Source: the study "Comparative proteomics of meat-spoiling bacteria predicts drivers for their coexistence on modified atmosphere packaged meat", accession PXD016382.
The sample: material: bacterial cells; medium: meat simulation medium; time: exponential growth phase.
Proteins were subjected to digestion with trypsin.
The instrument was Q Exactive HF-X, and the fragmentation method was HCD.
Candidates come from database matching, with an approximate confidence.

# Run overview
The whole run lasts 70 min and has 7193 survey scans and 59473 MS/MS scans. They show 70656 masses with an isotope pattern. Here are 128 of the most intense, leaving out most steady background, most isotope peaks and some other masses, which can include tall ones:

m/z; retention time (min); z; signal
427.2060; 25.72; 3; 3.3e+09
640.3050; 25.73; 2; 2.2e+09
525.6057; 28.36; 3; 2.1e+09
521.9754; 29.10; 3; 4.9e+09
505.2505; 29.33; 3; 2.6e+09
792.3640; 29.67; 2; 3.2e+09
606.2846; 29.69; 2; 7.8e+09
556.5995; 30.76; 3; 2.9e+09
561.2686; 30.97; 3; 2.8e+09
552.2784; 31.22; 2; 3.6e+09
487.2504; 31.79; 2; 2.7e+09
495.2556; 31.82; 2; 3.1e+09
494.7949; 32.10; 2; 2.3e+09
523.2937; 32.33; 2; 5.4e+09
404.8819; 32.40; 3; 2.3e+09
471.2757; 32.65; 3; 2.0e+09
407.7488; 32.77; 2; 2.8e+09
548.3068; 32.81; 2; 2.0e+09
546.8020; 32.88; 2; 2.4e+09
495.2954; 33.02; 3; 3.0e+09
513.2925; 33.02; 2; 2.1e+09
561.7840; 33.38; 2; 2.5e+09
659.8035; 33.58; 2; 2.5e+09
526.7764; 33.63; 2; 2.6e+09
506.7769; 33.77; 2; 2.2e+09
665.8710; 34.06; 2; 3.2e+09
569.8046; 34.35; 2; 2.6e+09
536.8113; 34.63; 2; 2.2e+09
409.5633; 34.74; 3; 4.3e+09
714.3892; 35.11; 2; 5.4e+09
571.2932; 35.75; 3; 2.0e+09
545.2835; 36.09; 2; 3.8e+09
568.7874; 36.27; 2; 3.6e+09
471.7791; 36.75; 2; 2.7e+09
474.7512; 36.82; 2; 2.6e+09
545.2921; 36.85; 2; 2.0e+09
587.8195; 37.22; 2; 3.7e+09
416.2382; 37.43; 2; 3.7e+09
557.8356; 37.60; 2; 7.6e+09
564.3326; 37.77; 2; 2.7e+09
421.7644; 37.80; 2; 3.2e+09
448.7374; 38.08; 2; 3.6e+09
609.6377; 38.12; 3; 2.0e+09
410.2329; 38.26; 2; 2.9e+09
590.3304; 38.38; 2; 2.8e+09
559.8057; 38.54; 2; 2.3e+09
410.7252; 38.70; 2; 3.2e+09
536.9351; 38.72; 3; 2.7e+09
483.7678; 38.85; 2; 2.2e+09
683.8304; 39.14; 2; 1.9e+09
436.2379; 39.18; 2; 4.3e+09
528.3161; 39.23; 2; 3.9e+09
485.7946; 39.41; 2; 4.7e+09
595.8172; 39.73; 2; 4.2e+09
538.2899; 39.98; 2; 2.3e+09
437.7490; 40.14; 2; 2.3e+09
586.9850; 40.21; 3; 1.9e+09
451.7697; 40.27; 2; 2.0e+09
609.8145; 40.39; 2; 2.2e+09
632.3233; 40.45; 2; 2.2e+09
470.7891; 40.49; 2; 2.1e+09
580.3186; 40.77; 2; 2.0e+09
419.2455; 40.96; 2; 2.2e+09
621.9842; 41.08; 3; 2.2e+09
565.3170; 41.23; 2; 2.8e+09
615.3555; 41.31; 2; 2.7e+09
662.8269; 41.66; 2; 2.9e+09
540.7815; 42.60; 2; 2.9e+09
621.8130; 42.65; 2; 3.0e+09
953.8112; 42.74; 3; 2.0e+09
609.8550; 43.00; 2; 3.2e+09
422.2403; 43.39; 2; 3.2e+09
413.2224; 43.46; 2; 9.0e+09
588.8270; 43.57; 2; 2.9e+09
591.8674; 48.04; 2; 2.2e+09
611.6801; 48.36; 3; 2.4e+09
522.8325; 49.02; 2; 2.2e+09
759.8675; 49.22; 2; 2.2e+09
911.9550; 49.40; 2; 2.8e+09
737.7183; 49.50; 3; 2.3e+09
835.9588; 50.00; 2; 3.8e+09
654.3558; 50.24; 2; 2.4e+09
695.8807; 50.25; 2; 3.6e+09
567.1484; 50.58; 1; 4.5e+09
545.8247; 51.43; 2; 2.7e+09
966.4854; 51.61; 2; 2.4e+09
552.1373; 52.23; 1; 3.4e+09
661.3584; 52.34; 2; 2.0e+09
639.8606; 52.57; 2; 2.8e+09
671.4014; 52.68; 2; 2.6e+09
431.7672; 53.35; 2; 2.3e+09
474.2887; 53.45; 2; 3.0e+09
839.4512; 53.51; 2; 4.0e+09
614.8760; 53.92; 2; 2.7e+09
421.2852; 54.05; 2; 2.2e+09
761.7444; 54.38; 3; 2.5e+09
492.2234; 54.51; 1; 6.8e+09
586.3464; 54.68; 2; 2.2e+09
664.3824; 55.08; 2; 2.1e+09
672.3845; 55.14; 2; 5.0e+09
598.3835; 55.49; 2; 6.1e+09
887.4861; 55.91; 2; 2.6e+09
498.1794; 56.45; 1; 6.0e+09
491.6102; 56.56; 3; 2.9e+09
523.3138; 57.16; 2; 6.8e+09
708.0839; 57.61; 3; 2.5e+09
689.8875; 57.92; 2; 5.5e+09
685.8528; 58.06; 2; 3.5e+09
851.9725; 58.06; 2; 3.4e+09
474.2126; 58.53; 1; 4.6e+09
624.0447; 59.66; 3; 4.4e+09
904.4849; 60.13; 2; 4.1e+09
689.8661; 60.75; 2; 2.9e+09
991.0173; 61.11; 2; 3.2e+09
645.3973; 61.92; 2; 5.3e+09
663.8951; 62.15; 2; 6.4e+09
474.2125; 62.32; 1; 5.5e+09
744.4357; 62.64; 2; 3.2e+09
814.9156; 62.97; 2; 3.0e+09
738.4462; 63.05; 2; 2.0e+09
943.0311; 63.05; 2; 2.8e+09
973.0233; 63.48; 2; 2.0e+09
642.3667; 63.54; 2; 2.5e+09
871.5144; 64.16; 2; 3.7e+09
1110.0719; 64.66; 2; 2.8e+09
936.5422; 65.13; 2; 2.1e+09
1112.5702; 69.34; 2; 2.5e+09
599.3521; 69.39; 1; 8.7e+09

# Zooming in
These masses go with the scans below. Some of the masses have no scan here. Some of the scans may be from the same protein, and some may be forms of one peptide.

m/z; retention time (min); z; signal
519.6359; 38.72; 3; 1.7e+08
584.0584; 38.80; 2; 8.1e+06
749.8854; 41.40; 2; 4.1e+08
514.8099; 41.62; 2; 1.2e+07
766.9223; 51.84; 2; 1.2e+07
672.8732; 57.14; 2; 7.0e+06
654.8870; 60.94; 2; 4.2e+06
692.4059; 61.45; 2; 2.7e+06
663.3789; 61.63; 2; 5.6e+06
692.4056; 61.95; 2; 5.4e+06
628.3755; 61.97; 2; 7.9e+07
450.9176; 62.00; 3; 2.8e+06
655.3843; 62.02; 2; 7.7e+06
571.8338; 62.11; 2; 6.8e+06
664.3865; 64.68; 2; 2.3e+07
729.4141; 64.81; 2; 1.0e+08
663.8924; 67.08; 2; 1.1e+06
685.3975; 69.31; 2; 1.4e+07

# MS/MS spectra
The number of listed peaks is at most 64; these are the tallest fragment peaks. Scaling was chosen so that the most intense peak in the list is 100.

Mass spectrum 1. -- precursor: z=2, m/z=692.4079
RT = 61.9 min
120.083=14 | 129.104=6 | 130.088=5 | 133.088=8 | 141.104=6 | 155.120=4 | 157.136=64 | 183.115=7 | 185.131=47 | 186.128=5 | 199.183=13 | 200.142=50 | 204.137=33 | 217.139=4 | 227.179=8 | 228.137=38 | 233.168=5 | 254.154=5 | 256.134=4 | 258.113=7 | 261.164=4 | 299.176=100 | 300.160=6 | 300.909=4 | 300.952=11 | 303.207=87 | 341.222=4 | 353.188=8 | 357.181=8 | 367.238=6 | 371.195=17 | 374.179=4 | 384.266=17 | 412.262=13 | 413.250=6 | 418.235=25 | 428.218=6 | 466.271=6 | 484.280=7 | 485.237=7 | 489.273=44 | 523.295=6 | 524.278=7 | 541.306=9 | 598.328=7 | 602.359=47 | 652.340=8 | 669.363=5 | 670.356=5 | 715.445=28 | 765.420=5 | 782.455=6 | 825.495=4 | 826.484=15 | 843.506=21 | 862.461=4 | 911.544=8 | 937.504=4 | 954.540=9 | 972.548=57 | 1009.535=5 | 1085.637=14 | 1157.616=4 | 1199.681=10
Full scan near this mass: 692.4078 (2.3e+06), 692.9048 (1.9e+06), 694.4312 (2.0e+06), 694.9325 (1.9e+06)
Ranked matches: none found

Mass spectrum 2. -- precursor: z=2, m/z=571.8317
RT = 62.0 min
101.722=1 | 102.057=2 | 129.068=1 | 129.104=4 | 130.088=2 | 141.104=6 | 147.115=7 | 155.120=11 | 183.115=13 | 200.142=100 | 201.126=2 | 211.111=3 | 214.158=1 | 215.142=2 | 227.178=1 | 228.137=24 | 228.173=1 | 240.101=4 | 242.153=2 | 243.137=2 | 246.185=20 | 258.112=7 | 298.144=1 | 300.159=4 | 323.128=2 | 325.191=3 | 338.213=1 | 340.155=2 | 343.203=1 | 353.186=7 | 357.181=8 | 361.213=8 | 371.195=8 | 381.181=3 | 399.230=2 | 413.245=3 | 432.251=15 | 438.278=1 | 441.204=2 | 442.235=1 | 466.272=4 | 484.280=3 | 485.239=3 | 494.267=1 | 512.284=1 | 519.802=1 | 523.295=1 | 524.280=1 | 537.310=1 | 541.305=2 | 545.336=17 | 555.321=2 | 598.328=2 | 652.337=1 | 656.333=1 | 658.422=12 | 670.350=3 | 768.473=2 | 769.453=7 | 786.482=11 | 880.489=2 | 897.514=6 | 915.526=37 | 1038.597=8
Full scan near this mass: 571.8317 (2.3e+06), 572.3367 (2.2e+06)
Ranked matches:
1. NIEQIIADVK [firm, 99%]
Peak assignments:
| m/z | ion |
|---|---|
| 102.057 | immonium E |
| 129.104 | y1-H2O |
| 130.088 | y1-NH3 |
| 147.115 | y1 |
| 200.142 | a2 |
| 211.111 | b2-NH3 |
| 214.158 | internal QI-CO |
| 215.142 | internal IE-CO |
| 227.178 | internal II |
| 228.137 | b2 |
| 228.173 | y2-H2O |
| 240.101 | internal EQ-H2O |
| 242.153 | internal QI |
| 243.137 | internal IE |
| 246.185 | y2 |
| 258.112 | internal EQ |
| 300.159 | internal IAD |
| 340.155 | b3-NH3 |
| 343.203 | y3-H2O |
| 353.186 | internal IEQ-H2O |
| 357.181 | b3 |
| 361.213 | y3 |
| 371.195 | internal IEQ |
| 399.230 | internal IADV |
| 413.245 | internal IIAD |
| 432.251 | y4 |
| 484.280 | internal IEQI |
| 485.239 | b4 |
| 545.336 | y5 |
| 598.328 | b5 |
| 658.422 | y6 |
| 768.473 | y7-H2O |
| 769.453 | y7-NH3 |
| 786.482 | y7 |
| 897.514 | y8-H2O |
| 915.526 | y8 |

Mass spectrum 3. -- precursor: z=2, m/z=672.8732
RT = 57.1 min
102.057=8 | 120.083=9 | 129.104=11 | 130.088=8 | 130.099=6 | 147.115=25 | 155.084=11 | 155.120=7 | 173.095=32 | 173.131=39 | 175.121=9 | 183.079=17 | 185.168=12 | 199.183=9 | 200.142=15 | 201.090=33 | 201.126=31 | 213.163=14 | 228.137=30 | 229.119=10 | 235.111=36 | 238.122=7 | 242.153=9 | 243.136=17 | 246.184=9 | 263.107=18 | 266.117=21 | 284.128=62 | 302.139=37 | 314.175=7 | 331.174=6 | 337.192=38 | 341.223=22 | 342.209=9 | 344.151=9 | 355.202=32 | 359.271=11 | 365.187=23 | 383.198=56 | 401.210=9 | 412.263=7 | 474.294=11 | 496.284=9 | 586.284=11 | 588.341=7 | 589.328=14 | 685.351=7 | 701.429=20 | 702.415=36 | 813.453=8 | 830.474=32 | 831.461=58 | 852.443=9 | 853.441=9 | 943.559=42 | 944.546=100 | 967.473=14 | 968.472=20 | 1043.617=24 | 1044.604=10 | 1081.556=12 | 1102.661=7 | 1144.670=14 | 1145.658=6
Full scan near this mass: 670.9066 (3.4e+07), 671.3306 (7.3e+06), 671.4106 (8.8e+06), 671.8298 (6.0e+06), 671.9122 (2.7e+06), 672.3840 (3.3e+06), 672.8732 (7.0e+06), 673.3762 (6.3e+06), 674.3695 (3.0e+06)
Ranked matches:
1. EATVLELN[+0.9840]DLVK [firm, 98%]
Peak assignments:
| m/z | ion |
|---|---|
| 102.057 | a1 |
| 129.104 | y1-H2O |
| 130.088 | y1-NH3 |
| 147.115 | y1 |
| 173.095 | a2 |
| 173.131 | internal TV-CO |
| 183.079 | b2-H2O |
| 185.168 | internal VL-CO |
| 201.090 | b2 |
| 201.126 | internal TV |
| 213.163 | internal VL |
| 243.136 | internal LE |
| 246.184 | y2 |
| 284.128 | b3-H2O |
| 302.139 | b3 |
| 342.209 | internal VLE |
| 344.151 | internal LN[+0.9840]D |
| 359.271 | y3 |
| 383.198 | b4-H2O |
| 401.210 | b4 |
| 496.284 | b5-H2O |
| 589.328 | y5 |
| 702.415 | y6 |
| 813.453 | y7-H2O |
| 831.461 | y7 |
| 853.441 | b8-H2O |
| 944.546 | y8 |
| 968.472 | b9-H2O |
| 1043.617 | y9 |
| 1081.556 | b10-H2O |
| 1144.670 | y10 |

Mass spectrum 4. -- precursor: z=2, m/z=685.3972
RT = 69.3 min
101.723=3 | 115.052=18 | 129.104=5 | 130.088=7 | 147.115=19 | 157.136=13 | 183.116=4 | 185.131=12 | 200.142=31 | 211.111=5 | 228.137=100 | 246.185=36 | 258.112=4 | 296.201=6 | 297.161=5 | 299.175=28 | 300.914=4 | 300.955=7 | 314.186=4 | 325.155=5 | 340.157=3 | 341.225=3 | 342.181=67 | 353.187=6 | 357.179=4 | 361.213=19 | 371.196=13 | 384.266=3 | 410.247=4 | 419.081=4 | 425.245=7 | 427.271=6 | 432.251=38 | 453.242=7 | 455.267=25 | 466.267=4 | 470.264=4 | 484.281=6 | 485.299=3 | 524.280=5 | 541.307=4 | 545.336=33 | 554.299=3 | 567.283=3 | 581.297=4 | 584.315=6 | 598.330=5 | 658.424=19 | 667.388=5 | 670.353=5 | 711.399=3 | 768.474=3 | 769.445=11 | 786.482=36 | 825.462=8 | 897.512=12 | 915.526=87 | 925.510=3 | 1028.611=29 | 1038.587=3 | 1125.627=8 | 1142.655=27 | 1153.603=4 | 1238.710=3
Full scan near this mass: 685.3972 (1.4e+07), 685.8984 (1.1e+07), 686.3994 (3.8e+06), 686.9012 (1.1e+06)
Relative to scan 2, the neutral mass is about 227.13 Da heavier. Recurring here: that scan's y1, y2, y3, y4, y5, y6, y7 and y8. Shifted by that mass: scan 2's b2 to 455.267 (b4 here), b3 to 584.315 (b5 here), b5 to 825.462 (b7 here).
Ranked matches:
1. [+43.0058]-ALNIEQIIADVK [fair, 80%]
Peak assignments:
| m/z | ion |
|---|---|
| 115.052 | b1 |
| 129.104 | y1-H2O |
| 130.088 | y1-NH3 |
| 147.115 | y1 |
| 157.136 | internal IA-CO |
| 185.131 | internal IA |
| 200.142 | a2 |
| 228.137 | b2 |
| 246.185 | y2 |
| 258.112 | internal EQ |
| 314.186 | a3 |
| 325.155 | b3-NH3 |
| 341.225 | internal LNI |
| 342.181 | b3 |
| 353.187 | internal IEQ-H2O |
| 357.179 | internal NIE |
| 361.213 | y3 |
| 371.196 | internal IEQ |
| 427.271 | a4 |
| 432.251 | y4 |
| 455.267 | b4 |
| 470.264 | internal LNIE |
| 484.281 | internal IEQI |
| 545.336 | y5 |
| 567.283 | b5-NH3 |
| 584.315 | b5 |
| 658.424 | y6 |
| 768.474 | y7-H2O |
| 786.482 | y7 |
| 825.462 | b7 |
| 897.512 | y8-H2O |
| 915.526 | y8 |
| 1028.611 | y9 |
| 1125.627 | y10-NH3 |
| 1142.655 | y10 |
| 1238.710 | y11-NH3 |

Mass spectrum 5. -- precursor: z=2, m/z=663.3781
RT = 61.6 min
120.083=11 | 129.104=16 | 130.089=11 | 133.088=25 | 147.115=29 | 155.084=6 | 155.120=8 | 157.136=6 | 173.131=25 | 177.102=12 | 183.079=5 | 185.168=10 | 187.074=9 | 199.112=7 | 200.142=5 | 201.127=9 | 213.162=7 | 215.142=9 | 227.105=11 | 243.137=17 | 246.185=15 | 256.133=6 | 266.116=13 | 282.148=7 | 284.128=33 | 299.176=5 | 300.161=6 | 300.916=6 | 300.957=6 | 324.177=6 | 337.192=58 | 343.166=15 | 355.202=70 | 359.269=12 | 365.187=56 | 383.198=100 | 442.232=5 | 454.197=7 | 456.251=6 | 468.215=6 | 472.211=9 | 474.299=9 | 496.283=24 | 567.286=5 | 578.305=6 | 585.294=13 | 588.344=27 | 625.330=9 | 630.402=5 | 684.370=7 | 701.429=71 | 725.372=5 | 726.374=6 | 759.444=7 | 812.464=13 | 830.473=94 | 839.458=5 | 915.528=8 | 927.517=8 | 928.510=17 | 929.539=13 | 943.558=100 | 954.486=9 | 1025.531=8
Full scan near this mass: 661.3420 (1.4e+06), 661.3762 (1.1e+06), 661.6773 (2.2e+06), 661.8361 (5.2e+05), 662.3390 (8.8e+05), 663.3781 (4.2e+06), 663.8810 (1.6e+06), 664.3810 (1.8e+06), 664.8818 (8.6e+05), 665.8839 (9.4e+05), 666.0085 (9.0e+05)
Compared with scan 3, this peptide measures about 18.99 Da lighter. Recurring here: scan 3's y1, y2 and y3.
Ranked matches:
1. [-18.0106]-EATVLELNDLVK [fair, 75%]
Peak assignments:
| m/z | ion |
|---|---|
| 129.104 | y1-H2O |
| 130.089 | y1-NH3 |
| 147.115 | y1 |
| 155.084 | a2 |
| 173.131 | internal TV-CO |
| 183.079 | b2 |
| 185.168 | internal VL-CO |
| 201.127 | internal TV |
| 213.162 | internal VL |
| 215.142 | internal LE-CO |
| 243.137 | internal LE |
| 246.185 | y2 |
| 256.133 | a3 |
| 266.116 | b3-H2O |
| 284.128 | b3 |
| 343.166 | internal LND |
| 355.202 | a4 |
| 359.269 | y3 |
| 365.187 | b4-H2O |
| 383.198 | b4 |
| 442.232 | internal NDLV |
| 456.251 | internal LNDL |
| 472.211 | internal ELND |
| 474.299 | y4 |
| 496.283 | b5 |
| 588.344 | y5 |
| 625.330 | b6 |
| 701.429 | y6 |
| 812.464 | y7-H2O |
| 830.473 | y7 |
| 943.558 | y8 |

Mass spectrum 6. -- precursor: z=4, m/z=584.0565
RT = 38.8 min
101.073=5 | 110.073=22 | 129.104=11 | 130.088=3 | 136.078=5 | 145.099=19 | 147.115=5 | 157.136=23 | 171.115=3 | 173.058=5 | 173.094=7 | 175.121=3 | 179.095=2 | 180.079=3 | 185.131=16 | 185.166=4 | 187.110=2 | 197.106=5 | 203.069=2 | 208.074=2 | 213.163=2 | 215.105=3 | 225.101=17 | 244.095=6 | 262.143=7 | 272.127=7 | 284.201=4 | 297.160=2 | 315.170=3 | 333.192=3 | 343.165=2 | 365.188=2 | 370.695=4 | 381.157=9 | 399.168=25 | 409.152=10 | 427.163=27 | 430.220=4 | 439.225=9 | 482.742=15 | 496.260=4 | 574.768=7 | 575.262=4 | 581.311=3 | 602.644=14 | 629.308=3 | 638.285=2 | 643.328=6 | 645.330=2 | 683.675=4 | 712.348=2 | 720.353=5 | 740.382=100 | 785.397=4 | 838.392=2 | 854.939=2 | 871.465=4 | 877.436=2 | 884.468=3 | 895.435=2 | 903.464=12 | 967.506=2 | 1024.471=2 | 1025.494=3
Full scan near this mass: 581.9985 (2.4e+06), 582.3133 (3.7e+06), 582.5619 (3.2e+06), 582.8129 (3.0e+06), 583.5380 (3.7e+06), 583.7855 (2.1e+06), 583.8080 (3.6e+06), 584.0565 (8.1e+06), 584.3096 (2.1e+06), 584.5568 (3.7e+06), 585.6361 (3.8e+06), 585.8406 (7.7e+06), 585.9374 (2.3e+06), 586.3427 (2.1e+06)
Ranked matches:
1. ALVDGAPTAIKEGVSKDDAEAM[+15.9949]K isolated at M+1 [tentative, 45%]
2. ALVDGAPTALKEGVSKDDAEAM[+15.9949]K isolated at M+1 [tentative, 45%]
Mass alone cannot separate the I and L versions.
Peak assignments for the first candidate:
| m/z | ion |
|---|---|
| 129.104 | y1-H2O |
| 130.088 | y1-NH3 |
| 147.115 | y1 |
| 157.136 | a2 |
| 185.131 | b2 |
| 244.095 | internal DGA |
| 272.127 | internal VDG |
| 284.201 | b3 |
| 297.160 | internal KEG-H2O |
| 315.170 | internal KEG |
| 343.165 | internal VDGA |
| 365.188 | y3 |
| 575.262 | y11-NH3(2+) |
| 602.644 | y17(3+) |
| 645.330 | y19(3+) |
| 683.675 | y20(3+) |
| 712.348 | y13(2+) |
| 854.939 | y16(2+) |
| 871.465 | y17-CH4SO(2+) |
| 884.468 | b18(2+) |
| 903.464 | y17(2+) |

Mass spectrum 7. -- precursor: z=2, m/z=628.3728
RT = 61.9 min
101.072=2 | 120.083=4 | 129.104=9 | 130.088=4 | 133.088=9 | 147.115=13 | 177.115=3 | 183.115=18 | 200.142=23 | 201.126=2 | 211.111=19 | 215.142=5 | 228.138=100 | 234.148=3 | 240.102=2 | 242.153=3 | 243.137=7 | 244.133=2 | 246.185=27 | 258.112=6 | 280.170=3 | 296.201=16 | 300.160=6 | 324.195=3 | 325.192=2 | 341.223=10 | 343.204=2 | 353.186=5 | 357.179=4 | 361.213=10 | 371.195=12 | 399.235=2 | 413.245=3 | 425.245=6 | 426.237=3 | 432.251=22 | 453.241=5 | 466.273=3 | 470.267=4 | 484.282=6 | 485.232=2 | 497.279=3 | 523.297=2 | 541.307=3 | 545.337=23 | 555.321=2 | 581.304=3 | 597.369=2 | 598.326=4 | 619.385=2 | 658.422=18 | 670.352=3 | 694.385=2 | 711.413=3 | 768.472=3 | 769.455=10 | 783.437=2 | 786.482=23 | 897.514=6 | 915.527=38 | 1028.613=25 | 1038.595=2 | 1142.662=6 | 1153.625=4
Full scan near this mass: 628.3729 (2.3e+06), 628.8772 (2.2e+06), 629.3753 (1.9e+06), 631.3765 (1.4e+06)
Against scan 2, this peptide measures about 113.08 Da heavier. The peaks in common include scan 2's y1, y2, y3, y4, y5, y6, y7 and y8. Moved by the same mass: that scan's b2 to 341.223 (b3 here), b3 to 470.267 (b4 here), b4 to 598.326 (b5 here), b5 to 711.413 (b6 here).
Ranked matches:
1. LNIEQIIADVK [firm, 99%]
Peak assignments:
| m/z | ion |
|---|---|
| 101.072 | immonium Q |
| 129.104 | y1-H2O |
| 130.088 | y1-NH3 |
| 147.115 | y1 |
| 200.142 | a2 |
| 211.111 | b2-NH3 |
| 215.142 | internal IE-CO |
| 228.138 | b2 |
| 240.102 | internal EQ-H2O |
| 242.153 | internal QI |
| 243.137 | internal IE |
| 246.185 | y2 |
| 258.112 | internal EQ |
| 300.160 | internal IAD |
| 324.195 | b3-NH3 |
| 341.223 | b3 |
| 343.204 | y3-H2O |
| 353.186 | internal IEQ-H2O |
| 357.179 | internal NIE |
| 361.213 | y3 |
| 371.195 | internal IEQ |
| 413.245 | internal IIAD |
| 432.251 | y4 |
| 453.241 | b4-NH3 |
| 470.267 | b4 |
| 484.282 | internal IEQI |
| 545.337 | y5 |
| 581.304 | b5-NH3 |
| 598.326 | b5 |
| 658.422 | y6 |
| 694.385 | b6-NH3 |
| 711.413 | b6 |
| 768.472 | y7-H2O |
| 769.455 | y7-NH3 |
| 786.482 | y7 |
| 897.514 | y8-H2O |
| 915.527 | y8 |
| 1028.613 | y9 |
| 1142.662 | y10 |

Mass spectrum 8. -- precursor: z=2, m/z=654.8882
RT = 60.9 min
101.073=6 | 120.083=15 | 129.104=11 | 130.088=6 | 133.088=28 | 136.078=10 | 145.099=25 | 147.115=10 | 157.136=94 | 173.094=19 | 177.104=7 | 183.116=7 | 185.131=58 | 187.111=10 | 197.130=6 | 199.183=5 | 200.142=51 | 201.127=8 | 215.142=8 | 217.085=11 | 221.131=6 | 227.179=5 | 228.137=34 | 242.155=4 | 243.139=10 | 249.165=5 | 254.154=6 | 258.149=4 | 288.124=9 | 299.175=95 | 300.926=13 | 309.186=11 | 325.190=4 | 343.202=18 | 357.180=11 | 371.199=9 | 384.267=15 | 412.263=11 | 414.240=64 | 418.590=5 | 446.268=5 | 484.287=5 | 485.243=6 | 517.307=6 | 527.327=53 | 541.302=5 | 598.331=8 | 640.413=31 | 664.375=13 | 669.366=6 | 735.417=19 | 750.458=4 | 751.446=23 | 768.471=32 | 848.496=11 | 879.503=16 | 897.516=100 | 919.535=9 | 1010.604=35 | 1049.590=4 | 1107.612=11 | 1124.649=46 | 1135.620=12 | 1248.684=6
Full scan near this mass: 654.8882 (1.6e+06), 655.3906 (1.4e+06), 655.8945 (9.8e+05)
Ranked matches:
1. ALNIEQIIAD[-18.0106]VK [good, 90%]
Peak assignments:
| m/z | ion |
|---|---|
| 101.073 | immonium Q |
| 129.104 | y1-H2O |
| 130.088 | y1-NH3 |
| 147.115 | y1 |
| 157.136 | a2 |
| 185.131 | b2 |
| 199.183 | internal II-CO |
| 200.142 | internal LN-CO |
| 215.142 | internal IE-CO |
| 227.179 | internal II |
| 228.137 | internal LN |
| 242.155 | internal QI |
| 243.139 | internal IE |
| 299.175 | b3 |
| 325.190 | y3-H2O |
| 343.202 | y3 |
| 357.180 | internal NIE |
| 371.199 | internal IEQ |
| 384.267 | a4 |
| 412.263 | b4 |
| 414.240 | y4 |
| 484.287 | internal IEQI |
| 485.243 | internal NIEQ |
| 527.327 | y5 |
| 541.302 | b5 |
| 640.413 | y6 |
| 669.366 | b6 |
| 750.458 | y7-H2O |
| 751.446 | y7-NH3 |
| 768.471 | y7 |
| 879.503 | y8-H2O |
| 897.516 | y8 |
| 1010.604 | y9 |
| 1107.612 | y10-NH3 |
| 1124.649 | y10 |

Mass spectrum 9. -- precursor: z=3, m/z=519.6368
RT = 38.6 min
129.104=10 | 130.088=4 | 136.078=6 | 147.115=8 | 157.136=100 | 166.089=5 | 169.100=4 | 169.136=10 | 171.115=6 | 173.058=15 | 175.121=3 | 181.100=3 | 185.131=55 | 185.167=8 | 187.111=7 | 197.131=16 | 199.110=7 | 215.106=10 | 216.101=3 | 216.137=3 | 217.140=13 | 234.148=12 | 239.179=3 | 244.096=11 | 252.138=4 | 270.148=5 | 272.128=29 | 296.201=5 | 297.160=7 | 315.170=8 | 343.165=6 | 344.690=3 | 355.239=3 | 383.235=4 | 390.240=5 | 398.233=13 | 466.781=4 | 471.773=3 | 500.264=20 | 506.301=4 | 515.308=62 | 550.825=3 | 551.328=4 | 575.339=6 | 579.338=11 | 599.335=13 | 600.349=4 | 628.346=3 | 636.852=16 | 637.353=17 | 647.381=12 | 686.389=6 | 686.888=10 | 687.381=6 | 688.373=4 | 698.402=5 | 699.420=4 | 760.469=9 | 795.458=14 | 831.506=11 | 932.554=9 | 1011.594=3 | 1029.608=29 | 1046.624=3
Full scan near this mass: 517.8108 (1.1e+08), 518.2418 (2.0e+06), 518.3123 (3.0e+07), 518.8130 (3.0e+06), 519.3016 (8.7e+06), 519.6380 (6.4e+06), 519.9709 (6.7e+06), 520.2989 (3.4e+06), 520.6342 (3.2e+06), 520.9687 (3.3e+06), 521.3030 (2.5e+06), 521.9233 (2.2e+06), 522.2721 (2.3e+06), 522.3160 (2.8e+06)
Ranked matches:
1. ALVDGAPTAIKEGVSK isolated at M+1 [tentative, 50%]
2. ALVDGAPTALKEGVSK isolated at M+1 [tentative, 50%]
Mass alone cannot separate the I and L versions.
Peak assignments for the first candidate:
| m/z | ion |
|---|---|
| 129.104 | y1-H2O |
| 130.088 | y1-NH3 |
| 147.115 | y1 |
| 157.136 | a2 |
| 169.100 | internal AP |
| 171.115 | internal PT-CO |
| 173.058 | internal DG |
| 181.100 | internal PT-H2O |
| 185.131 | b2 |
| 187.111 | y4-NH3(2+) |
| 199.110 | internal PT |
| 215.106 | internal VD |
| 216.137 | y2-H2O |
| 234.148 | y2 |
| 244.096 | internal DGA |
| 252.138 | internal APT-H2O |
| 270.148 | internal APT |
| 272.128 | internal VDG |
| 297.160 | internal KEG-H2O |
| 315.170 | internal KEG |
| 343.165 | internal VDGA |
| 383.235 | internal PTAI |
| 390.240 | y4 |
| 466.781 | y9(2+) |
| 506.301 | y10-H2O(2+) |
| 515.308 | y10(2+) |
| 550.825 | y11(2+) |
| 551.328 | y11(2+) 13C |
| 579.338 | y12(2+) |
| 636.852 | y13(2+) |
| 637.353 | y13(2+) 13C |
| 647.381 | y6 |
| 686.389 | y14(2+) |
| 686.888 | y14(2+) 13C |
| 760.469 | y7 |
| 831.506 | y8 |
| 932.554 | y9 |
| 1011.594 | y10-H2O |
| 1029.608 | y10 |

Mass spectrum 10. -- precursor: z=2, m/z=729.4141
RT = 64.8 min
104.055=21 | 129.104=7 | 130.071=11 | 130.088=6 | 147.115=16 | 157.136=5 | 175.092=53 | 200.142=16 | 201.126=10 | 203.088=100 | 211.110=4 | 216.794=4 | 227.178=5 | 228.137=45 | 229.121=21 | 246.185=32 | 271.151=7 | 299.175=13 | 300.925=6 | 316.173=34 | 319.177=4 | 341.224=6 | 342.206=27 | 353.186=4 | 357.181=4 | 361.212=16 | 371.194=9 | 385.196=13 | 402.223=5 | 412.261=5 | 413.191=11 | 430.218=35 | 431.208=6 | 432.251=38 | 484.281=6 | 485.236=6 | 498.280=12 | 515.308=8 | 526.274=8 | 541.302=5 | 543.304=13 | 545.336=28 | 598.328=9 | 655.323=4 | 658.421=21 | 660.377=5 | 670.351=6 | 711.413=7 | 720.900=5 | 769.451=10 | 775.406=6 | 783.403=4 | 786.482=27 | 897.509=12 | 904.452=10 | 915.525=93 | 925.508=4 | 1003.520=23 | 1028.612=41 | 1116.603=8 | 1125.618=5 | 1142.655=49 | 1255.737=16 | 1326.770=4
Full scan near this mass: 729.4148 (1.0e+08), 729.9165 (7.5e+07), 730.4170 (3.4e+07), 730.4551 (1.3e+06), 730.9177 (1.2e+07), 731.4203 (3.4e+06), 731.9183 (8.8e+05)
Against scan 7, the neutral mass is about 202.08 Da heavier. The peaks in common include that scan's y3, y4, y5, y6, y7, y8, y9 and y10. Moved by the same mass: scan 7's b2 to 430.218 (b4 here), b3 to 543.304 (b5 here).
Ranked matches:
1. MALNIEQIIADVK [firm, 99%]
Peak assignments:
| m/z | ion |
|---|---|
| 104.055 | immonium M |
| 129.104 | y1-H2O |
| 130.088 | y1-NH3 |
| 147.115 | y1 |
| 175.092 | a2 |
| 200.142 | internal LN-CO |
| 203.088 | b2 |
| 227.178 | internal II |
| 228.137 | internal LN |
| 246.185 | y2 |
| 299.175 | internal ALN |
| 316.173 | b3 |
| 341.224 | internal LNI |
| 357.181 | internal NIE |
| 361.212 | y3 |
| 402.223 | a4 |
| 412.261 | internal ALNI |
| 413.191 | b4-NH3 |
| 430.218 | b4 |
| 432.251 | y4 |
| 484.281 | internal IEQI |
| 515.308 | a5 |
| 526.274 | b5-NH3 |
| 543.304 | b5 |
| 545.336 | y5 |
| 655.323 | b6-NH3 |
| 658.421 | y6 |
| 720.900 | prec-NH3(2+) |
| 769.451 | y7-NH3 |
| 786.482 | y7 |
| 897.509 | y8-H2O |
| 915.525 | y8 |
| 1028.612 | y9 |
| 1125.618 | y10-NH3 |
| 1142.655 | y10 |
| 1255.737 | y11 |
| 1326.770 | y12 |

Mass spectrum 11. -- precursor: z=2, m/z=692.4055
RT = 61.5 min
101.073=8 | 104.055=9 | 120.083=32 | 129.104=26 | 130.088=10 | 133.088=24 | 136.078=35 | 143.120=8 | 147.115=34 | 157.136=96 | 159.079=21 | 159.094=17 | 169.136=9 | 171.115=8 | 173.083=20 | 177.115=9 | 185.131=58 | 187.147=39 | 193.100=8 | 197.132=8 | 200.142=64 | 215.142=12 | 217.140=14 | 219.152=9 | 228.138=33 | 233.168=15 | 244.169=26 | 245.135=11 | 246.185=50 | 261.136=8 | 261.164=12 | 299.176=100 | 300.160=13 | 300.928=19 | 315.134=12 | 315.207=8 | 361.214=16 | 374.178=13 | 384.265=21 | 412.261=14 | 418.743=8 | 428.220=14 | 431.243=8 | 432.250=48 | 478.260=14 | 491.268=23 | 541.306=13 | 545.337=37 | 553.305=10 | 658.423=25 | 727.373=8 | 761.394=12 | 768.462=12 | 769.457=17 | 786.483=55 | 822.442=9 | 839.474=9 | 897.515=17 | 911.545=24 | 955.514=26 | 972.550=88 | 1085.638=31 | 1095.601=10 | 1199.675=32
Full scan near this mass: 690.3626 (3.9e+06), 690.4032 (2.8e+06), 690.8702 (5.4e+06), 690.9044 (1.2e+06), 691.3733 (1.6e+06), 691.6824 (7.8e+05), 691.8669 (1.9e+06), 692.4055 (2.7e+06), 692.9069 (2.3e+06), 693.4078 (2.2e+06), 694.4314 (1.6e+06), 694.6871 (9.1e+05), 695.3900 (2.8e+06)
Against scan 10, this peptide measures about 74.02 Da lighter. Recurring here: that scan's y1, y2, y3, y4, y5, y6 and y7.
Ranked matches:
1. ALNIE[+57.0215]QIIADVK [fair, 75%]
Peak assignments:
| m/z | ion |
|---|---|
| 101.073 | immonium Q |
| 129.104 | y1-H2O |
| 130.088 | y1-NH3 |
| 147.115 | y1 |
| 157.136 | a2 |
| 185.131 | b2 |
| 200.142 | internal LN-CO |
| 228.138 | internal LN |
| 246.185 | y2 |
| 299.176 | b3 |
| 300.160 | internal IE[+57.0215] |
| 315.134 | internal E[+57.0215]Q |
| 361.214 | y3 |
| 384.265 | a4 |
| 412.261 | b4 |
| 428.220 | internal IE[+57.0215]Q |
| 432.250 | y4 |
| 478.260 | y8-NH3(2+) |
| 541.306 | internal IE[+57.0215]QI |
| 545.337 | y5 |
| 658.423 | y6 |
| 769.457 | y7-NH3 |
| 786.483 | y7 |
| 822.442 | b7-NH3 |
| 839.474 | b7 |
| 955.514 | y8-NH3 |
| 972.550 | y8 |
| 1085.638 | y9 |
| 1199.675 | y10 |

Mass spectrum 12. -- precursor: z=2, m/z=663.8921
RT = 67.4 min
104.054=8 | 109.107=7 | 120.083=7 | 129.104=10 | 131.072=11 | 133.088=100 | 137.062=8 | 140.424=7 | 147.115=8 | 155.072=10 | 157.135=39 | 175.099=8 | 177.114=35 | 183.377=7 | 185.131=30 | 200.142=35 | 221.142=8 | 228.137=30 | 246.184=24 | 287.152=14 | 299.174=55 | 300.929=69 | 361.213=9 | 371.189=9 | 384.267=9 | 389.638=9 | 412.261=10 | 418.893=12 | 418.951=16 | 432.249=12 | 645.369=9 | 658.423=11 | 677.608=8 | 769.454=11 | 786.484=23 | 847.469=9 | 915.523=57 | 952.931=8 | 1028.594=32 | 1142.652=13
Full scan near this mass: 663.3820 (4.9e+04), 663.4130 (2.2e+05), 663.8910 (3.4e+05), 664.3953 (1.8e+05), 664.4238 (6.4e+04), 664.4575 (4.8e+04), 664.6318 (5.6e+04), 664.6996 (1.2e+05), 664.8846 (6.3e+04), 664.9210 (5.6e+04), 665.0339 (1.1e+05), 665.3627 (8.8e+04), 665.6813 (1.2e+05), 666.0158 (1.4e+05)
Relative to scan 8, this peptide measures about 18.01 Da heavier. The peaks in common include that scan's b2, b3, b4 and y1. Moved by the same mass: that scan's y3 to 361.213, y4 to 432.249, y6 to 658.423, y7 to 786.484, y8 to 915.523.
Ranked matches:
1. ALNIEQIIADVK [firm, 99%]
Peak assignments:
| m/z | ion |
|---|---|
| 129.104 | y1-H2O |
| 147.115 | y1 |
| 157.135 | a2 |
| 185.131 | b2 |
| 200.142 | internal LN-CO |
| 228.137 | internal LN |
| 246.184 | y2 |
| 299.174 | b3 |
| 361.213 | y3 |
| 384.267 | a4 |
| 412.261 | b4 |
| 432.249 | y4 |
| 658.423 | y6 |
| 769.454 | y7-NH3 |
| 786.484 | y7 |
| 915.523 | y8 |
| 1142.652 | y10 |

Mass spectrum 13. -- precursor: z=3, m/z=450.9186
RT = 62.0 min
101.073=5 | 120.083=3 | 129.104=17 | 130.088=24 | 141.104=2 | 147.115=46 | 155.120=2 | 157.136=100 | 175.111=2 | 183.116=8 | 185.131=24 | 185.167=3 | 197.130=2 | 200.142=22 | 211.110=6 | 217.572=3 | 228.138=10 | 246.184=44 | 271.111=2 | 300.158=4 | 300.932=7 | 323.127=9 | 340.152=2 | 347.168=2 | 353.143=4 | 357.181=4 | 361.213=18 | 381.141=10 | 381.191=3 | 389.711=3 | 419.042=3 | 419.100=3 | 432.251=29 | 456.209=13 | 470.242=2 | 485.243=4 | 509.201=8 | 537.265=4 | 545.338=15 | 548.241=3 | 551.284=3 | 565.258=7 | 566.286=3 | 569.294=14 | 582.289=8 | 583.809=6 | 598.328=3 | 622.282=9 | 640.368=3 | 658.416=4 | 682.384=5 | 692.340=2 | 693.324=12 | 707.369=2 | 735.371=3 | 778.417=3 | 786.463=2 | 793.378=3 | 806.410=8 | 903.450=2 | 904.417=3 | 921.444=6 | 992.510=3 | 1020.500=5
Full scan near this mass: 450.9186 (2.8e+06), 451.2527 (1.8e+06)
Relative to scan 12, the neutral mass is about 23.96 Da heavier. The peaks in common include that scan's b2, y1, y2, y3, y4 and y6.
Ranked matches:
1. ALNIEQIIADVK and an aluminium ion in place of three protons (+23.958 Da), position not fixed by the fragments [good, 90%]
Peak assignments:
| m/z | ion |
|---|---|
| 101.073 | immonium Q |
| 129.104 | y1-H2O |
| 130.088 | y1-NH3 |
| 147.115 | y1 |
| 157.136 | a2 |
| 185.131 | b2 |
| 200.142 | internal LN-CO |
| 228.138 | internal LN |
| 246.184 | y2 |
| 300.158 | internal IAD |
| 361.213 | y3 |
| 381.141 | internal NIE[+23.9581] |
| 432.251 | y4 |
| 470.242 | y8(2+) |
| 509.201 | internal NIE[+23.9581]Q |
| 537.265 | a5 |
| 545.338 | y5 |
| 548.241 | b5-NH3 |
| 565.258 | b5 |
| 583.809 | y10(2+) |
| 658.416 | y6 |
| 693.324 | b6 |
| 778.417 | a7 |
| 806.410 | b7 |

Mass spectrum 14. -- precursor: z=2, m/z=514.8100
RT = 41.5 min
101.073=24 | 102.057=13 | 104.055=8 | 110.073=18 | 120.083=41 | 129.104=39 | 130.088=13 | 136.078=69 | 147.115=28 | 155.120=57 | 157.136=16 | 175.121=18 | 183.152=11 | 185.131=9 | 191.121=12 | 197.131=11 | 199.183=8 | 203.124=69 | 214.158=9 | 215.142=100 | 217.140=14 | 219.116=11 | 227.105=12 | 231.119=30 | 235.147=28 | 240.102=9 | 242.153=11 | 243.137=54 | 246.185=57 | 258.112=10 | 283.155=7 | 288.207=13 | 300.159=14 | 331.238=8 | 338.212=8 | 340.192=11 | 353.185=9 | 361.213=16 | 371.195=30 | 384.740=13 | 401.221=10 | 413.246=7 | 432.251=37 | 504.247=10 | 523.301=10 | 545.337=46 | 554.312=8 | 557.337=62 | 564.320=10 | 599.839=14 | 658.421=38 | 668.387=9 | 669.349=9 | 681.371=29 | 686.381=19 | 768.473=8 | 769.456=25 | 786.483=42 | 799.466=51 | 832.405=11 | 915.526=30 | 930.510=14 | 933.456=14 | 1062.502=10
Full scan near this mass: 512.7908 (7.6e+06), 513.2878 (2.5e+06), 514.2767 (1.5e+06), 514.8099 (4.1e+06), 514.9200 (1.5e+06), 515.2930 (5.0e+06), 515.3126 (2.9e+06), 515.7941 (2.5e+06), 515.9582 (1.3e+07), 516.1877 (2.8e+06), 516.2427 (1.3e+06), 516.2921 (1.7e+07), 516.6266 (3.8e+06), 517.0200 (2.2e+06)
Compared with scan 2, this peptide measures about 114.04 Da lighter. The peaks in common include scan 2's y1, y2, y3, y4, y5, y6, y7 and y8. Moved by the same mass: scan 2's b3 to 243.137 (b2 here), b4 to 371.195 (b3 here).
Ranked matches:
1. IEQIIADVK [firm, 99%]
Peak assignments:
| m/z | ion |
|---|---|
| 101.073 | immonium Q |
| 102.057 | immonium E |
| 129.104 | y1-H2O |
| 130.088 | y1-NH3 |
| 147.115 | y1 |
| 215.142 | a2 |
| 243.137 | b2 |
| 246.185 | y2 |
| 300.159 | internal IAD |
| 353.185 | b3-H2O |
| 361.213 | y3 |
| 371.195 | b3 |
| 384.740 | y7-H2O(2+) |
| 413.246 | internal IIAD |
| 432.251 | y4 |
| 545.337 | y5 |
| 658.421 | y6 |
| 768.473 | y7-H2O |
| 769.456 | y7-NH3 |
| 786.483 | y7 |
| 915.526 | y8 |

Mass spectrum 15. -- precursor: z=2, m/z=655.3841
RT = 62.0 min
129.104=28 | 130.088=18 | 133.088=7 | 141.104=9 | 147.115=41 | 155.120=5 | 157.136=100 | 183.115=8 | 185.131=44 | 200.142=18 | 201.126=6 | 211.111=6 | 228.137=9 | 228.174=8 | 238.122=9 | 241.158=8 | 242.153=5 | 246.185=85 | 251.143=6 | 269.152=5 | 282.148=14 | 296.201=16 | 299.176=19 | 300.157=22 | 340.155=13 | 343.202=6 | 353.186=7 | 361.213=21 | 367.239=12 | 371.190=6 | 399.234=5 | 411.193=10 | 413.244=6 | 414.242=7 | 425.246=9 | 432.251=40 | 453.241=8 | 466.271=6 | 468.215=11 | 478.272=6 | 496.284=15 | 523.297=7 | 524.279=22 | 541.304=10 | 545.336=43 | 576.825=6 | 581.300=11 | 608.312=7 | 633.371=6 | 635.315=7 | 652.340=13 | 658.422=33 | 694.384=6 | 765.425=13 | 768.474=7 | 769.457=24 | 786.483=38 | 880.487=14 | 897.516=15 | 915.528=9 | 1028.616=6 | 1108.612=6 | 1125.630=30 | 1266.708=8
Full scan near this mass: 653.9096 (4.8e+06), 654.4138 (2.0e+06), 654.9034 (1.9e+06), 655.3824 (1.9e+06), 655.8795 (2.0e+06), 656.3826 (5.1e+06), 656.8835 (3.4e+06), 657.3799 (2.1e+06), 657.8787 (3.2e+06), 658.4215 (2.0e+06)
Relative to scan 12, this peptide measures about 17.02 Da lighter. The peaks in common include that scan's b2, y1, y2, y3, y4, y6, y7 and y8. Shifted by that mass: scan 12's y10 to 1125.630.
Ranked matches:
1. ALN[-17.0265]IEQIIADVK [fair, 75%]
Peak assignments:
| m/z | ion |
|---|---|
| 129.104 | y1-H2O |
| 130.088 | y1-NH3 |
| 147.115 | y1 |
| 157.136 | a2 |
| 183.115 | internal LN[-17.0265]-CO |
| 185.131 | b2 |
| 211.111 | internal LN[-17.0265] |
| 228.174 | y2-H2O |
| 242.153 | internal QI |
| 246.185 | y2 |
| 282.148 | b3 |
| 300.157 | internal IAD |
| 340.155 | internal N[-17.0265]IE |
| 343.202 | y3-H2O |
| 361.213 | y3 |
| 413.244 | internal IIAD |
| 414.242 | y4-H2O |
| 432.251 | y4 |
| 453.241 | internal LN[-17.0265]IE |
| 468.215 | internal N[-17.0265]IEQ |
| 496.284 | a5 |
| 524.279 | b5 |
| 545.336 | y5 |
| 635.315 | b6-NH3 |
| 652.340 | b6 |
| 658.422 | y6 |
| 765.425 | b7 |
| 768.474 | y7-H2O |
| 769.457 | y7-NH3 |
| 786.483 | y7 |
| 897.516 | y8-H2O |
| 915.528 | y8 |
| 1028.616 | y9 |
| 1108.612 | y10-NH3 |
| 1125.630 | y10 |

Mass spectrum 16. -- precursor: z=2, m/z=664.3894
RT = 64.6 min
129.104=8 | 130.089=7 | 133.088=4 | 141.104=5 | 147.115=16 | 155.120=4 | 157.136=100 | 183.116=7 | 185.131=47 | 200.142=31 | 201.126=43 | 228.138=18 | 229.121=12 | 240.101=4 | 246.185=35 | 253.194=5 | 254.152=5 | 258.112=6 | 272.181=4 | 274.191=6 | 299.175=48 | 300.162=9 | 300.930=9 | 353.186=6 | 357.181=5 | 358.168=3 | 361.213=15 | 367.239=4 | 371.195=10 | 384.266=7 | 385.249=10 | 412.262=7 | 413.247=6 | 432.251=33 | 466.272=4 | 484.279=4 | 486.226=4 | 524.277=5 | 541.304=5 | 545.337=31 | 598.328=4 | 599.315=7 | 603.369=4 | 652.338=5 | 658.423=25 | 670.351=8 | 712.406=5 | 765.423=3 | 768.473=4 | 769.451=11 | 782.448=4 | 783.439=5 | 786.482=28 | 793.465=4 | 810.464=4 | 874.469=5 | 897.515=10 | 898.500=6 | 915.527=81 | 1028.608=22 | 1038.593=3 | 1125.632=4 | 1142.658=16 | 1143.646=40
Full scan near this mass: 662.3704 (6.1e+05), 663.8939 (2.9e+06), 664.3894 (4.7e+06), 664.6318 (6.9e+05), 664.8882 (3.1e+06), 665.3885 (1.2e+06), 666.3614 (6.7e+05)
Ranked matches:
1. ALNIEQIIADVK isolated at M+1 [tentative, 55%]
2. ALN[+0.9840]IEQIIADVK [speculative, 35%]
The extra dalton could be deamidation or an isotope peak.
Peak assignments for the first candidate:
| m/z | ion |
|---|---|
| 129.104 | y1-H2O |
| 130.089 | y1-NH3 |
| 147.115 | y1 |
| 157.136 | a2 |
| 185.131 | b2 |
| 200.142 | internal LN-CO |
| 228.138 | internal LN |
| 240.101 | internal EQ-H2O |
| 246.185 | y2 |
| 258.112 | internal EQ |
| 299.175 | b3 |
| 300.162 | internal IAD |
| 353.186 | internal IEQ-H2O |
| 357.181 | internal NIE |
| 361.213 | y3 |
| 371.195 | internal IEQ |
| 384.266 | a4 |
| 412.262 | b4 |
| 413.247 | internal IIAD |
| 432.251 | y4 |
| 524.277 | b5-NH3 |
| 541.304 | b5 |
| 545.337 | y5 |
| 652.338 | b6-NH3 |
| 658.423 | y6 |
| 765.423 | b7-NH3 |
| 768.473 | y7-H2O |
| 769.451 | y7-NH3 |
| 782.448 | b7 |
| 786.482 | y7 |
| 897.515 | y8-H2O |
| 898.500 | y8-NH3 |
| 915.527 | y8 |
| 1028.608 | y9 |
| 1125.632 | y10-NH3 |
| 1142.658 | y10 |

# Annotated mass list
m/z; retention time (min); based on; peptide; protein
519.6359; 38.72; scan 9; ALVDGAPTAIKEGVSK isolated at M+1 (I or L uncertain); rplL
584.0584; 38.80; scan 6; ALVDGAPTAIKEGVSKDDAEAM[+15.9949]K isolated at M+1 (I or L uncertain); rplL
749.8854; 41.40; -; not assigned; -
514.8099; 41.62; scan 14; IEQIIADVK; rplL
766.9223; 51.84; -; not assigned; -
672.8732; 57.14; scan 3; EATVLELN[+0.9840]DLVK; rplL
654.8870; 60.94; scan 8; ALNIEQIIAD[-18.0106]VK; rplL
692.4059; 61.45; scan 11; ALNIE[+57.0215]QIIADVK (uncertain); rplL, if the peptide is right
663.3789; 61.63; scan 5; [-18.0106]-EATVLELNDLVK (uncertain); rplL, if the peptide is right
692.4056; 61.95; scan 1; not assigned; -
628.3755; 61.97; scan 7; LNIEQIIADVK; rplL
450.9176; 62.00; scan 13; ALNIEQIIADVK + an aluminium ion in place of three protons (+23.958 Da) (site open); rplL
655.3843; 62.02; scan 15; ALN[-17.0265]IEQIIADVK (uncertain); rplL, if the peptide is right
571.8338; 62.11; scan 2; NIEQIIADVK; rplL
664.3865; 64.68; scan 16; ALNIEQIIADVK isolated at M+1 (uncertain); rplL
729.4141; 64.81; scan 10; MALNIEQIIADVK; rplL
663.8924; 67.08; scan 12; ALNIEQIIADVK; rplL
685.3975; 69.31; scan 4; [+43.0058]-ALNIEQIIADVK (uncertain); rplL, if the peptide is right

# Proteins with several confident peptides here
- Scans 2, 3, 6, 7, 8, 9, 10, 12, 13, 14 and 16: 8 peptides of Large ribosomal subunit protein bL12 (rplL, A0A2R7ZU75). These scans cover residues 1-25 and 86-108 of its 121 residues. Scans 4, 5, 11 and 15 may belong here too.